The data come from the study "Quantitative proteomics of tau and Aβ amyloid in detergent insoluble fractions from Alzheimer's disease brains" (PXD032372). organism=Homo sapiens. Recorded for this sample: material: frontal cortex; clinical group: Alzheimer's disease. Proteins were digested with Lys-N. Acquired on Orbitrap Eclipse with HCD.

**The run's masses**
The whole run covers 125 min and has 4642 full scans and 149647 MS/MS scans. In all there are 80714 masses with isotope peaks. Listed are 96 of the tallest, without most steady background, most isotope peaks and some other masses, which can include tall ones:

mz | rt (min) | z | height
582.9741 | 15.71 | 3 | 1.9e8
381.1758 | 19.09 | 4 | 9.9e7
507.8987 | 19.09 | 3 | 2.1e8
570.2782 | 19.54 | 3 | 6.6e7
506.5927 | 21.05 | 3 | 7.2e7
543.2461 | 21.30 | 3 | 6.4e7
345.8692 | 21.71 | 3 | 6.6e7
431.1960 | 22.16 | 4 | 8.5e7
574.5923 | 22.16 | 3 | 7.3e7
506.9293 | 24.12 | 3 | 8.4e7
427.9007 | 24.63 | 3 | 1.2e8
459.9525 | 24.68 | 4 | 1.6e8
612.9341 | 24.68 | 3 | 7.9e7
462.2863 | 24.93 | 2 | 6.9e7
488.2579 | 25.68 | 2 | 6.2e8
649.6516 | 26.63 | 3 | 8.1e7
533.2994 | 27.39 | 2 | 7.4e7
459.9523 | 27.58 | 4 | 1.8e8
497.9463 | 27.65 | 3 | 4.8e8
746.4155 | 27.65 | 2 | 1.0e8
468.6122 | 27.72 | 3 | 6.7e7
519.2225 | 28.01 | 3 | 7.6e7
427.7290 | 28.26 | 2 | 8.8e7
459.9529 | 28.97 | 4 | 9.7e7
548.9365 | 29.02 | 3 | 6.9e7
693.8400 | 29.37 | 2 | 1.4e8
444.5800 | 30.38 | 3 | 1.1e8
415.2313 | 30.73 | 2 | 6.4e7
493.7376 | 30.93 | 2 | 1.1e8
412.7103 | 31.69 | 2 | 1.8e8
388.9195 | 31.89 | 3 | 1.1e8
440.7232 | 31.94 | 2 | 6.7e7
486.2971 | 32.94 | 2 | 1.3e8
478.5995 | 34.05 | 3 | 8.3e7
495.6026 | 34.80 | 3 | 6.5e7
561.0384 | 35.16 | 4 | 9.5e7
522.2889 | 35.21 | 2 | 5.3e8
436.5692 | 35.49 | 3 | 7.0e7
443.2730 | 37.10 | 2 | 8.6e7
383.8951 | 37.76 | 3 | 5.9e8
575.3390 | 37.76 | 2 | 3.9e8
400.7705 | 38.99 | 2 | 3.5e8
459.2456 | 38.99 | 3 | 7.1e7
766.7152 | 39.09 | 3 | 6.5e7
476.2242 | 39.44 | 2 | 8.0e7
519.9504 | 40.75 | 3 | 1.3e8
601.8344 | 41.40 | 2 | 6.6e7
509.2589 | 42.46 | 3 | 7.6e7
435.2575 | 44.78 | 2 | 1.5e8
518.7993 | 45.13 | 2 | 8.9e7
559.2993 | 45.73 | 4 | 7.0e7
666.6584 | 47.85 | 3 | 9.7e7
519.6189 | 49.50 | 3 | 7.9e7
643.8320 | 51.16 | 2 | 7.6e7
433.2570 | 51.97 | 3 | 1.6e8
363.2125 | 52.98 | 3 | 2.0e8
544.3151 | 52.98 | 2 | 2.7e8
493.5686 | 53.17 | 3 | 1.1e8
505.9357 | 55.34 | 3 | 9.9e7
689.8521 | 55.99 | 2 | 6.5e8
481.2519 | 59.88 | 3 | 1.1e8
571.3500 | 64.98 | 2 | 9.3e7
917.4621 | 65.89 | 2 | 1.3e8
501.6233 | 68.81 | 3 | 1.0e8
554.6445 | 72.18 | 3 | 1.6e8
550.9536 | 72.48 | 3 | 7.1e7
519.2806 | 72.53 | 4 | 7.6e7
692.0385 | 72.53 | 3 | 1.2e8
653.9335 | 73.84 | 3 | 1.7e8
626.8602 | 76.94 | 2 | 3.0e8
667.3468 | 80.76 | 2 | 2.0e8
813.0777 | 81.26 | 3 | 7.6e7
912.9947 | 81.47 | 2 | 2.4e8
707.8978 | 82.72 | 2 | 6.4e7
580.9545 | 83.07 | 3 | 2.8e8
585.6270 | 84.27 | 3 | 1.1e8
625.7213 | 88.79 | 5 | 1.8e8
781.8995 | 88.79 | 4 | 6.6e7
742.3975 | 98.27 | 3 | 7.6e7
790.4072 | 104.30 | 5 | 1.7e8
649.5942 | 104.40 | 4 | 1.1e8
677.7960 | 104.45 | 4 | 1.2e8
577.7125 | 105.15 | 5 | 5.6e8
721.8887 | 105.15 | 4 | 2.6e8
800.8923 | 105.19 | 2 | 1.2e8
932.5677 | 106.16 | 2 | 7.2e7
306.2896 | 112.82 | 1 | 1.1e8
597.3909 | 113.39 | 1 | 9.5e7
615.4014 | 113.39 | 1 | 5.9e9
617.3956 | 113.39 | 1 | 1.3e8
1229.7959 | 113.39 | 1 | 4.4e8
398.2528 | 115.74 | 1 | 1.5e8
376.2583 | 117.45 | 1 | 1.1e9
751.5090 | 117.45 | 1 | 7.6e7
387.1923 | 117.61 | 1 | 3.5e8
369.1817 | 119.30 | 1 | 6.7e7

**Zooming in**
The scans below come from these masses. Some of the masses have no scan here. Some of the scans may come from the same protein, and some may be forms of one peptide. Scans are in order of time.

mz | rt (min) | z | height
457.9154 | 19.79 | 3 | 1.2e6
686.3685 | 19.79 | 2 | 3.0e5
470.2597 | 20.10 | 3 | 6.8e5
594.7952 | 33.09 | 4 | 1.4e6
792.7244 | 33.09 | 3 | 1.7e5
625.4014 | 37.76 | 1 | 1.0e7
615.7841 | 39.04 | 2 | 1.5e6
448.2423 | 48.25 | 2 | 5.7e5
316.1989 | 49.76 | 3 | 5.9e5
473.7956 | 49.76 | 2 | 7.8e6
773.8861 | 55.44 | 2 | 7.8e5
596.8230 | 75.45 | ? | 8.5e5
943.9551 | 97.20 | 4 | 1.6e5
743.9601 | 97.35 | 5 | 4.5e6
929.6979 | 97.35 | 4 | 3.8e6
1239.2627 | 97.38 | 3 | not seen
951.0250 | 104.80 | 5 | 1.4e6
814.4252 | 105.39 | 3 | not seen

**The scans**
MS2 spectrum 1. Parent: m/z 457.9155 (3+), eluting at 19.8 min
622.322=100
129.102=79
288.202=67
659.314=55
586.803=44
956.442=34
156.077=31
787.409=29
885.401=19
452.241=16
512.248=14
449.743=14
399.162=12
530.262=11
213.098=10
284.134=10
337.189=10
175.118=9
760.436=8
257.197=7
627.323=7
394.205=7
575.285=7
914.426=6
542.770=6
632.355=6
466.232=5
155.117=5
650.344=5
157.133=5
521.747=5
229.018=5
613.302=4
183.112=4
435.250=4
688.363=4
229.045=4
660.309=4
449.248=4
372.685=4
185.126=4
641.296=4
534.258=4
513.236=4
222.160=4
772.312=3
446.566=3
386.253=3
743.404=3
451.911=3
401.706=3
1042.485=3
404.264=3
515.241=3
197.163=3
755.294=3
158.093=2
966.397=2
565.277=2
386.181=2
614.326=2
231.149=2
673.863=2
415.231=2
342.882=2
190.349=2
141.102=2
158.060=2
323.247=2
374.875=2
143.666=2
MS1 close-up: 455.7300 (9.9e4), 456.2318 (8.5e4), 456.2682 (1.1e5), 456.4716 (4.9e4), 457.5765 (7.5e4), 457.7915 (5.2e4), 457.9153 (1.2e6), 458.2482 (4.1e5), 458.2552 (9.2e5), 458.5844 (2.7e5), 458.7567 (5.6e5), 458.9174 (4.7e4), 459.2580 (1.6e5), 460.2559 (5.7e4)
Ions assigned:
175.118,y1
288.202,y2
337.189,y5^2+
466.232,y7^2+
530.262,y8^2+
586.803,y9^2+
622.322,y10^2+
542.770,b9^2+
158.093,y1-NH3
914.426,y7-NH3
1042.485,y8-NH3
521.747,y8-NH3^2+
183.112,b2-NH3
534.258,b9-NH3^2+
451.911,precursor-H2O^3+
452.241,precursor-NH3^3+
Matches:
1. KALQEENRDLR (confidence 99%)
Source protein: Coiled-coil domain-containing protein 6 (CCDC6, Q16204)

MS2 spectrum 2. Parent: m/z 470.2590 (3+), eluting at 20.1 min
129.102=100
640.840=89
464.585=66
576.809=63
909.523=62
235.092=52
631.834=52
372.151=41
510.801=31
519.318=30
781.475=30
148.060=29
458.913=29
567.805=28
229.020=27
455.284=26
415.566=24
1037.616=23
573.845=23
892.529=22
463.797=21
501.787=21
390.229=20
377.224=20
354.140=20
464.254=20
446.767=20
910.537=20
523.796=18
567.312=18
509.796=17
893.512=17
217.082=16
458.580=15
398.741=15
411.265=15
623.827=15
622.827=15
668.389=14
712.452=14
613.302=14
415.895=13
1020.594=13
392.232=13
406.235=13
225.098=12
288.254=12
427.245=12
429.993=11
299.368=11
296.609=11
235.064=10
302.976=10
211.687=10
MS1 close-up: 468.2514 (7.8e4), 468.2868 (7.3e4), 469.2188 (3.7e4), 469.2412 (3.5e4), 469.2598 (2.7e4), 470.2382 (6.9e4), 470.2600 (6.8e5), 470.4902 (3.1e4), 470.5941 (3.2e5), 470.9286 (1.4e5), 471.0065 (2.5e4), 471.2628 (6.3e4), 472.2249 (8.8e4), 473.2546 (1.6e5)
Ions assigned:
148.060,y1
235.092,y2
372.151,y3
613.302,y5
576.809,y10^2+
640.840,y11^2+
398.741,b7^2+
455.284,b8^2+
1037.616,b9
519.318,b9^2+
217.082,y2-H2O
354.140,y3-H2O
567.805,y10-H2O^2+
631.834,y11-H2O^2+
390.229,b7-NH3^2+
892.529,b8-NH3
446.767,b8-NH3^2+
1020.594,b9-NH3
510.801,b9-NH3^2+
464.254,precursor-H2O^3+
464.585,precursor-NH3^3+
225.098,int HS
Matches:
1. KQLRAAQLQHSE (confidence 99%)
Source protein: Coiled-coil domain-containing protein 6 (CCDC6, Q16204)

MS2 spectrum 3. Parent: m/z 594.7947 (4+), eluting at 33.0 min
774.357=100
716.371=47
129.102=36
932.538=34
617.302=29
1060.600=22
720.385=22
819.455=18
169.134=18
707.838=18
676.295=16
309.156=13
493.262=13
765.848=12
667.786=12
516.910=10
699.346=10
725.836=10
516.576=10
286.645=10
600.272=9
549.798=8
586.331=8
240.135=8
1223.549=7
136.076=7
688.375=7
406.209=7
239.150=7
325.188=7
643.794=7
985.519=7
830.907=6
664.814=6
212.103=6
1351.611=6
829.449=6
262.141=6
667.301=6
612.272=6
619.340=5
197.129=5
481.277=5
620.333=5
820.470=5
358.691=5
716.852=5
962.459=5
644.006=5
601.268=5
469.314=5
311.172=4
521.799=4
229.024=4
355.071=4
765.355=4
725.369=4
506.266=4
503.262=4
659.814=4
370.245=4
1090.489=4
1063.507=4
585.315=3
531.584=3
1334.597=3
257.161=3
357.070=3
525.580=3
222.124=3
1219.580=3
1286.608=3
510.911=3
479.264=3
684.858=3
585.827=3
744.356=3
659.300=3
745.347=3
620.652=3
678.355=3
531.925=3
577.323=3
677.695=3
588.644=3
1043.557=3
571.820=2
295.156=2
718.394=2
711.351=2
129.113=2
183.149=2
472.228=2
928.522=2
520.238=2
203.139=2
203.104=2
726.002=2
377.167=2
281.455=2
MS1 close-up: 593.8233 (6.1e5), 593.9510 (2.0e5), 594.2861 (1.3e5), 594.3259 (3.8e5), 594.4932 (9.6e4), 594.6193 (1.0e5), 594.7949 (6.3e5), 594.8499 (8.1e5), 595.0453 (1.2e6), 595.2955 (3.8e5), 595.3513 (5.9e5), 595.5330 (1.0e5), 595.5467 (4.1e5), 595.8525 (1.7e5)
Ions assigned:
262.141,y2
377.167,y3
962.459,y8
1063.507,y9
1223.549,y10
612.272,y10^2+
1351.611,y11
676.295,y11^2+
725.836,y12^2+
774.357,y13^2+
516.576,y13^3+
830.907,y14^2+
406.209,b3
503.262,b4
617.302,b5
309.156,b5^2+
716.371,b6
358.691,b6^2+
829.449,b7
577.323,b10^2+
667.301,y11-H2O^2+
667.786,y11-NH3^2+
765.355,y13-H2O^2+
765.848,y13-NH3^2+
600.272,b5-NH3
699.346,b6-NH3
688.375,a6
169.134,int PV-CO
197.129,int PV
212.103,int NP
311.172,int PNV
325.188,int PVQ
129.113,immonium R
136.076,immonium Y
516.910,y13^3+ 13C
Matches:
1. KYNPNVLPVQC(cam)TGKRDEDKD (confidence 99%)
Source protein: Sodium/potassium-transporting ATPase subunit beta-1 (ATP1B1, P05026)
Another precursor seems to contribute: KQLVTITTRE (2+, m/z 594.85): b2 257.161, b3 370.245, b4 469.314, y5 619.340, y6 720.385, y7 819.455, y8 932.538, y9 1060.600

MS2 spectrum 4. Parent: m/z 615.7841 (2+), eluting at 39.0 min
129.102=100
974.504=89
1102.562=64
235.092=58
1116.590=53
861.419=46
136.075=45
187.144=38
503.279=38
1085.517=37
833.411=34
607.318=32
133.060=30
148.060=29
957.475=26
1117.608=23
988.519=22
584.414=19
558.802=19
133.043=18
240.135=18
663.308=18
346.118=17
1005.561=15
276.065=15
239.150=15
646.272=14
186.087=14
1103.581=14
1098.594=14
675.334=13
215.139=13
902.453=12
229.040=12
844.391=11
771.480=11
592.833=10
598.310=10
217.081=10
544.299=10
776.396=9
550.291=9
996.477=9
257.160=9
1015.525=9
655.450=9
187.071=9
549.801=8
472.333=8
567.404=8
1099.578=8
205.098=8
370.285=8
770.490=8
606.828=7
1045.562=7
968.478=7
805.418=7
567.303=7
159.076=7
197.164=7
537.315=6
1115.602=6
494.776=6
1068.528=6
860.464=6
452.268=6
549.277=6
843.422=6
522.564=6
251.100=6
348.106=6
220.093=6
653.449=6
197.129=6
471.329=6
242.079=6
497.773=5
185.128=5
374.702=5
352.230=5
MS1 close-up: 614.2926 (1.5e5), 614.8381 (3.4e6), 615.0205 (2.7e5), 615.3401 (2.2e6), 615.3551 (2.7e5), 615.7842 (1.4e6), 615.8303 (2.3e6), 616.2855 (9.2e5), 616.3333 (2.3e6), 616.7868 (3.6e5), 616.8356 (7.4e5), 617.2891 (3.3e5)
Ions assigned:
148.060,y1
235.092,y2
663.308,b6
776.396,b7
833.411,b8
996.477,b9
217.081,y2-H2O
805.418,a8
968.478,a9
136.075,immonium Y
Matches:
1. KAYGENIGYSE (confidence 98%)
Source protein: Sodium/potassium-transporting ATPase subunit beta-1 (ATP1B1, P05026)

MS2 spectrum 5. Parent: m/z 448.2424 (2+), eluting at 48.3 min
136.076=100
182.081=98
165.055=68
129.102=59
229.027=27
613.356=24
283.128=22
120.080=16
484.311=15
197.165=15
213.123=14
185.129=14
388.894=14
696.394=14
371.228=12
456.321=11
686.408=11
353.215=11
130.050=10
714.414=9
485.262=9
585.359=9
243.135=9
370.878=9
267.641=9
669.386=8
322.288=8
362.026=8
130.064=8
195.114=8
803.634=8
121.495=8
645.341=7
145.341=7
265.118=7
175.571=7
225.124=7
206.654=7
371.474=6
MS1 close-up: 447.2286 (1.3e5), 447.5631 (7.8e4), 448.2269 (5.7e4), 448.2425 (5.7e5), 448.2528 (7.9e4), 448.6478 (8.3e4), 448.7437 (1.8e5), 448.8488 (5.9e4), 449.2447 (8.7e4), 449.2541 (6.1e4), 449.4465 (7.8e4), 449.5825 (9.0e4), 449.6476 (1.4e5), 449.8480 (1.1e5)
Ions assigned:
182.081,y1
283.128,y2
371.228,b3
484.311,b4
613.356,b5
265.118,y2-H2O
353.215,b3-H2O
696.394,b6-H2O
585.359,a5
225.124,int IE-H2O
243.135,int IE
485.262,int IELE
136.076,immonium Y
Matches:
1. KIELETY (confidence 85%)
Source protein: Coiled-coil domain-containing protein 6 (CCDC6, Q16204)

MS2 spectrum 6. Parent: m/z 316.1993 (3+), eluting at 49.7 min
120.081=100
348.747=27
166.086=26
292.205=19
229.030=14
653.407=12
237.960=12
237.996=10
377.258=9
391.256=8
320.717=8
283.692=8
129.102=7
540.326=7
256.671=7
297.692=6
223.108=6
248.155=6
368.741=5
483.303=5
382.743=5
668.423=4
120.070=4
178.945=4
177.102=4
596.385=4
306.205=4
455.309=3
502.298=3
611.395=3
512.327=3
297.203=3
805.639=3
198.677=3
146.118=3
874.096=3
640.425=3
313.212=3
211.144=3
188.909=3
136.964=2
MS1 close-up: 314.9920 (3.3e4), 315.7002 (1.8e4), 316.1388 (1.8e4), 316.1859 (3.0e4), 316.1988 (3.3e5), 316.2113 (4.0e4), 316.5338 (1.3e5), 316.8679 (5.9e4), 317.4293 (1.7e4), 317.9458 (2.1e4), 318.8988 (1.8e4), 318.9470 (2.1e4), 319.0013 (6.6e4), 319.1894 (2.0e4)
Ions assigned:
166.086,y1
223.108,y2
512.327,b4
256.671,b4^2+
611.395,b5
306.205,b5^2+
391.256,b7^2+
248.155,b4-NH3^2+
297.203,b5-H2O^2+
297.692,b5-NH3^2+
382.743,b7-NH3^2+
483.303,int LNRV
120.081,immonium F
Matches:
1. KLNRVLGF (confidence 99%)
Source protein: Sodium/potassium-transporting ATPase subunit beta-1 (ATP1B1, P05026)

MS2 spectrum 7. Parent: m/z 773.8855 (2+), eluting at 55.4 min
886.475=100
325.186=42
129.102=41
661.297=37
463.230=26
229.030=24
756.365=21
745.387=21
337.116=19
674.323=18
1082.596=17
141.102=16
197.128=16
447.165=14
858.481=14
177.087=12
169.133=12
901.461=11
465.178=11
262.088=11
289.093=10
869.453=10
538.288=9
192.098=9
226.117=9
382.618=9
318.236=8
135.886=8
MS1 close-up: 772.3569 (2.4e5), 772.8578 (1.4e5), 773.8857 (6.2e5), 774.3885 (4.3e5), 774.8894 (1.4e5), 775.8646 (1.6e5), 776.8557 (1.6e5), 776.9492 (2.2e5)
Ions assigned:
177.087,y2
337.116,y3
465.178,y4
661.297,y6
463.230,b3
674.323,b5
886.475,b7
1082.596,b9
447.165,y4-H2O
756.365,b6-NH3
869.453,b7-NH3
858.481,a7
169.133,int PV-CO
197.128,int PV
325.186,int PVQ
Matches:
1. (cam)-KYNPNVLPVQC(cam)TG (confidence 35%)
2. K(cam)YNPNVLPVQC(cam)TG (confidence 5%)
Positional isomers that this scan does not fully resolve.
Source protein: Sodium/potassium-transporting ATPase subunit beta-1 (ATP1B1, P05026), if the peptide is right

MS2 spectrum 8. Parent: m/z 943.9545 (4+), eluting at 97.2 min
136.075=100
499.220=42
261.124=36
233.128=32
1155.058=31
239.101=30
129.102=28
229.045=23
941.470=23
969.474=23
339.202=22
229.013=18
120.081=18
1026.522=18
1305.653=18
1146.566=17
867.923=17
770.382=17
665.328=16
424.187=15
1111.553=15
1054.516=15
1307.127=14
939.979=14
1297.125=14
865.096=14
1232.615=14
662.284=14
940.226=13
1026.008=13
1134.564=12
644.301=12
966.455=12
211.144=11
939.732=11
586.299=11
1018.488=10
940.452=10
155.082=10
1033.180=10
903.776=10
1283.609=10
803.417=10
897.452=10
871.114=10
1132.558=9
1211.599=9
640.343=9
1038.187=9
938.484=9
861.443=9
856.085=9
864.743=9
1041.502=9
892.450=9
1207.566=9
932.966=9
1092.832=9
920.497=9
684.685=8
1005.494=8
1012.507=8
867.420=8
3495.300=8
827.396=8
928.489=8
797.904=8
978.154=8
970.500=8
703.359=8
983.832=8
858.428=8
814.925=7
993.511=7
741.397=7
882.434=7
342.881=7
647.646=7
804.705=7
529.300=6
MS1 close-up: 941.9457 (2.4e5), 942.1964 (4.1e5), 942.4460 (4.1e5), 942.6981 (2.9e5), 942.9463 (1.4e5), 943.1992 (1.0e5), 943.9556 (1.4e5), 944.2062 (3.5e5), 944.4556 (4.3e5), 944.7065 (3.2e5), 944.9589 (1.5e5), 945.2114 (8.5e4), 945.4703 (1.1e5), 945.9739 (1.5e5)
Ions assigned:
239.101,y2
499.220,y4
662.284,y5
644.301,b5
586.299,b9^2+
867.420,b14^2+
969.474,b16^2+
1026.008,b17^2+
1054.516,b18^2+
703.359,b18^3+
1111.553,b19^2+
1155.058,b20^2+
770.382,b20^3+
1305.653,b23^2+
1211.599,b10-NH3
858.428,b14-H2O^2+
1146.566,b20-NH3^2+
1297.125,b23-NH3^2+
339.202,int PLQ
424.187,int YYP
640.343,int PGFPLQ
665.328,int PLQYY
120.081,immonium F
136.075,immonium Y
867.923,b14^2+ 13C
Matches:
1. KRDEDKD(cam)KVGNVEYFGLGNSPGFPLQYYPYYG (confidence 10%)
2. KRDEDKDK(cam)VGNVEYFGLGNSPGFPLQYYPYYG (confidence 10%)
3. KRDEDK(cam)DKVGNVEYFGLGNSPGFPLQYYPYYG (confidence 10%)
4. KRDEDKDKVGNVE(cam)YFGLGNSPGFPLQYYPYYG (confidence 5%)
Positional isomers that this scan does not fully resolve.
Source protein: Sodium/potassium-transporting ATPase subunit beta-1 (ATP1B1, P05026), if the peptide is right

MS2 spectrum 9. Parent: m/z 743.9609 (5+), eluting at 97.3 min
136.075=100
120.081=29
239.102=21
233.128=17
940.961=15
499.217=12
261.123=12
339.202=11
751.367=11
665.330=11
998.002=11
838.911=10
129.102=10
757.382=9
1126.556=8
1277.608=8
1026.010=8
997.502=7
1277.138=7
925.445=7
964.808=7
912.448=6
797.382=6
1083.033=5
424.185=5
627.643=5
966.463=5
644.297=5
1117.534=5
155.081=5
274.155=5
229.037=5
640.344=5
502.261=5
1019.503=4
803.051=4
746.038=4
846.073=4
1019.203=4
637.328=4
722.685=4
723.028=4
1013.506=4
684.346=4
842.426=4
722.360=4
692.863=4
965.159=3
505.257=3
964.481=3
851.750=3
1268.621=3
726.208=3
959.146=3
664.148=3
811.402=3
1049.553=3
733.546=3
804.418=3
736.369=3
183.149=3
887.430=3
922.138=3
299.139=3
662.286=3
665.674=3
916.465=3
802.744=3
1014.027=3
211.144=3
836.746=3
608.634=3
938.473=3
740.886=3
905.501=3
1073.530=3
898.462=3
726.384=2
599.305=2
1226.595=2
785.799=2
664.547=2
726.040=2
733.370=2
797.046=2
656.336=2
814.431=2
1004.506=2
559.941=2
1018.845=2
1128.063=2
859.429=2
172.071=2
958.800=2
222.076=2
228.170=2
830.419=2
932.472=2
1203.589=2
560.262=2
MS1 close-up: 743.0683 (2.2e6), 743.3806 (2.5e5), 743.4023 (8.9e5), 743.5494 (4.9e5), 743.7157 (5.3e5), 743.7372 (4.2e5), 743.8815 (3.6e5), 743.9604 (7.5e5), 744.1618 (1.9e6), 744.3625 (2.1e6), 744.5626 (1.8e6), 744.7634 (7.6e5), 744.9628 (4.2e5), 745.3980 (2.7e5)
Ions assigned:
239.102,y2
499.217,y4
662.286,y5
644.297,b5
887.430,b7
692.863,b12^2+
757.382,b13^2+
505.257,b13^3+
838.911,b14^2+
912.448,b15^2+
608.634,b15^3+
940.961,b16^2+
627.643,b16^3+
997.502,b17^2+
665.330,b17^3+
1026.010,b18^2+
684.346,b18^3+
1083.033,b19^2+
722.360,b19^3+
1126.556,b20^2+
751.367,b20^3+
1203.589,b22^2+
851.750,b23^3+
964.481,b26^3+
1018.845,b27^3+
1268.621,b11-NH3
1117.534,b20-H2O^2+
859.429,a7
155.081,int PG
172.071,int GN
183.149,int PL-CO
211.144,int PL
228.170,int KV
233.128,int YP-CO
261.123,int YP
339.202,int PLQ
424.185,int YYP
640.344,int PGFPLQ
120.081,immonium F
136.075,immonium Y
964.808,b26^3+ 13C
998.002,b17^2+ 13C
Matches:
1. KRDEDKDKVGNVEYFGLGNSPGFPLQYYPYYG (confidence 99%)
Source protein: Sodium/potassium-transporting ATPase subunit beta-1 (ATP1B1, P05026)

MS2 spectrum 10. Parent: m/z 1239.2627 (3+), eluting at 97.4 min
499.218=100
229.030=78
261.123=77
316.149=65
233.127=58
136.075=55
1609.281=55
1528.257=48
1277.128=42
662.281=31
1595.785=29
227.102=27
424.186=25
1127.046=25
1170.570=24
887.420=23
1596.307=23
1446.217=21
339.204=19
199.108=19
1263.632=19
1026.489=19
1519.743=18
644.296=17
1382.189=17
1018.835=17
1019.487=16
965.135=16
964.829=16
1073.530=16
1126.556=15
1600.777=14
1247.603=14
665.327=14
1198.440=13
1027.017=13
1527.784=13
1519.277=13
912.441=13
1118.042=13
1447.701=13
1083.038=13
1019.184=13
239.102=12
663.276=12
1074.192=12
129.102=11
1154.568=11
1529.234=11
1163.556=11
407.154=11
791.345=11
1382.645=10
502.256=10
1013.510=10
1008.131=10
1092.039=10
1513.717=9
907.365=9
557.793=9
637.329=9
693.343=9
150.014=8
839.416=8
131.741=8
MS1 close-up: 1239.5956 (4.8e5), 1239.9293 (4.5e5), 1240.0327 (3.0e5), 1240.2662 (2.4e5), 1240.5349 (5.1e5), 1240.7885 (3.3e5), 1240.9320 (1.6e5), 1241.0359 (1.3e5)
The same neutral mass as scan 9, in a different charge state and at about the same time. The peaks in common include that scan's b5, b7, b15^2+, b19^2+, b20^2+, y2, y4 and y5.
Ions assigned:
239.102,y2
499.218,y4
662.281,y5
1163.556,y9
644.296,b5
887.420,b7
557.793,b9^2+
912.441,b15^2+
1083.038,b19^2+
1126.556,b20^2+
1277.128,b23^2+
1382.189,b25^2+
1446.217,b26^2+
1609.281,b28^2+
1154.568,b10-NH3
1118.042,b20-NH3^2+
1600.777,b28-NH3^2+
339.204,int PLQ
424.186,int YYP
665.327,int PLQYY
136.075,immonium Y
Matches:
1. KRDEDKDKVGNVEYFGLGNSPGFPLQYYPYYG (confidence 90%)
Source protein: Sodium/potassium-transporting ATPase subunit beta-1 (ATP1B1, P05026)

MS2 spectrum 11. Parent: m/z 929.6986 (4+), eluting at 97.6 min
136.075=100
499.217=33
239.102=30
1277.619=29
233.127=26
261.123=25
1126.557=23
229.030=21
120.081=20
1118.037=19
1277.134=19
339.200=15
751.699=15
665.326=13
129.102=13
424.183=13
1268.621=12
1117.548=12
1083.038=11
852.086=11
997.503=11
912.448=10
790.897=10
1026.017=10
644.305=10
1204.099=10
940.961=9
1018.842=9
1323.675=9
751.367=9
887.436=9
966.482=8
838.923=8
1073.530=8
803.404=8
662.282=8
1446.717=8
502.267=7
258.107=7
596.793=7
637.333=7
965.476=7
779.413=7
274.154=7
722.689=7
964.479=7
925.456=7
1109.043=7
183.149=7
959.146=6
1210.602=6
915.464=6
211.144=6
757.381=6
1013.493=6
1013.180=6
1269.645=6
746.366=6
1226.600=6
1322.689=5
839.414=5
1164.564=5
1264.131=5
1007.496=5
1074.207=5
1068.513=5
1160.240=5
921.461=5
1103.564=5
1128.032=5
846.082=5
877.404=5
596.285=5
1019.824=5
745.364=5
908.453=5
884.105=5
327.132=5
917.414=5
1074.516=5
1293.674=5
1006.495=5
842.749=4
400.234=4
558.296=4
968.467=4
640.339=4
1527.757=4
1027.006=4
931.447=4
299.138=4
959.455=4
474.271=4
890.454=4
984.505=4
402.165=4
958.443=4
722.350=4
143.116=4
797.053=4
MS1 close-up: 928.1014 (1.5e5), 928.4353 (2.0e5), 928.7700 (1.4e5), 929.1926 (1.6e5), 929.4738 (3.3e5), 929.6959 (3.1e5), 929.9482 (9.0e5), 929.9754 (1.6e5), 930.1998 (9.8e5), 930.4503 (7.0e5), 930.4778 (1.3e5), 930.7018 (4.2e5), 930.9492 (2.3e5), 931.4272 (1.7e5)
Same neutral mass as scan 10, at another charge and at about the same time. Shared peaks include scan 10's b7, b15^2+, b19^2+, b20^2+, b23^2+, y2, y4 and y5.
Ions assigned:
239.102,y2
402.165,y3
499.217,y4
662.282,y5
400.234,b3
644.305,b5
887.436,b7
757.381,b13^2+
838.923,b14^2+
912.448,b15^2+
940.961,b16^2+
997.503,b17^2+
665.326,b17^3+
1026.017,b18^2+
1083.038,b19^2+
722.350,b19^3+
1126.557,b20^2+
751.367,b20^3+
1277.134,b23^2+
884.105,b24^3+
964.479,b26^3+
1527.757,b27^2+
1018.842,b27^3+
1268.621,b11-NH3
1074.516,b19-NH3^2+
1117.548,b20-H2O^2+
1118.037,b20-NH3^2+
925.456,precursor-NH3^4+
183.149,int PL-CO
211.144,int PL
233.127,int YP-CO
261.123,int YP
299.138,int YY-CO
327.132,int YY
339.200,int PLQ
502.267,int PLQY
120.081,immonium F
136.075,immonium Y
722.689,b19^3+ 13C
751.699,b20^3+ 13C
Matches:
1. KRDEDKDKVGNVEYFGLGNSPGFPLQYYPYYG (confidence 99%)
Source protein: Sodium/potassium-transporting ATPase subunit beta-1 (ATP1B1, P05026)

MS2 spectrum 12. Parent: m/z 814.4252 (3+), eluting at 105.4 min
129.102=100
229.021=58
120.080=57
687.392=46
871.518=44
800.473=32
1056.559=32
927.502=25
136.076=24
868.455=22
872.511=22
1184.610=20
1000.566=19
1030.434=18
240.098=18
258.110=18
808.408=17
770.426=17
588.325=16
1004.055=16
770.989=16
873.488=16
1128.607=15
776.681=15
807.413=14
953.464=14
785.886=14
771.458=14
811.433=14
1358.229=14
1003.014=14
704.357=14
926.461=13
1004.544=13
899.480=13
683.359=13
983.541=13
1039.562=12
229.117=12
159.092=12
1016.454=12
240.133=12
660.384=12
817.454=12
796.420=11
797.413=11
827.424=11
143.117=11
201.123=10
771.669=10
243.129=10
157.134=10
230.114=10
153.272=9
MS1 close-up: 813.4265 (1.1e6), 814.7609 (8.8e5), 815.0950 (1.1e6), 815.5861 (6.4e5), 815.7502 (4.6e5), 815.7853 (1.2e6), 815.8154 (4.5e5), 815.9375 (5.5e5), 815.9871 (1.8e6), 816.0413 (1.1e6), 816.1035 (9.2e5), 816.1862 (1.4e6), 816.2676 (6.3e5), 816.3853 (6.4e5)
Ions assigned:
588.325,y4
687.392,y5
800.473,y6
871.518,y7
1000.566,y8
1128.607,y9
927.502,b8
1056.559,b9
1184.610,b10
785.886,b13^2+
983.541,y8-NH3
796.420,b7-H2O
797.413,b7-NH3
808.408,precursor-H2O^3+
159.092,immonium W
Matches:
1. KIDLENTLEQEQEALVNRLW (confidence 90%)
Source protein: Coiled-coil domain-containing protein 6 (CCDC6, Q16204)

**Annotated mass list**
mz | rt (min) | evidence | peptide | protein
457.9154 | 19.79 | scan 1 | KALQEENRDLR | CCDC6
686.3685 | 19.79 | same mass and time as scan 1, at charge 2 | KALQEENRDLR | CCDC6
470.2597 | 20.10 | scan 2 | KQLRAAQLQHSE | CCDC6
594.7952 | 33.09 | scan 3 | KYNPNVLPVQC(cam)TGKRDEDKD | ATP1B1
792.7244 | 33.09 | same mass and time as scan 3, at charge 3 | KYNPNVLPVQC(cam)TGKRDEDKD | ATP1B1
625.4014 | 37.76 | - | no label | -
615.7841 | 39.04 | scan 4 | KAYGENIGYSE | ATP1B1
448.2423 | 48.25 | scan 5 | KIELETY | CCDC6
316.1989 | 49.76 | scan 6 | KLNRVLGF | ATP1B1
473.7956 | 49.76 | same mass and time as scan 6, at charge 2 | KLNRVLGF | ATP1B1
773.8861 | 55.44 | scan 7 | (cam)-KYNPNVLPVQC(cam)TG (only a guess) | ATP1B1, if the peptide is right
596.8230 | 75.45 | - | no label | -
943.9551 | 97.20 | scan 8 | KRDEDKD(cam)KVGNVEYFGLGNSPGFPLQYYPYYG (only a guess) | ATP1B1, if the peptide is right
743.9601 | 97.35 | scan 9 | KRDEDKDKVGNVEYFGLGNSPGFPLQYYPYYG | ATP1B1
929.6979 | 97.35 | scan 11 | KRDEDKDKVGNVEYFGLGNSPGFPLQYYPYYG | ATP1B1
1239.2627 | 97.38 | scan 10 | KRDEDKDKVGNVEYFGLGNSPGFPLQYYPYYG | ATP1B1
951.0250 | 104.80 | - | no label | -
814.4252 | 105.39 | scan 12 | KIDLENTLEQEQEALVNRLW | CCDC6

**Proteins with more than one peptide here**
- Scans 1, 2, 5 and 12: 4 peptides of Coiled-coil domain-containing protein 6 (CCDC6, Q16204). These scans cover residues 74-80, 85-95, 199-218 and 274-285 of its 474 residues.
- Scans 3, 4, 6, 9, 10 and 11: 4 peptides of Sodium/potassium-transporting ATPase subunit beta-1 (ATP1B1, P05026). These scans cover residues 179-186, 203-247 and 277-287 of its 303 residues. Scans 7 and 8 may belong here too.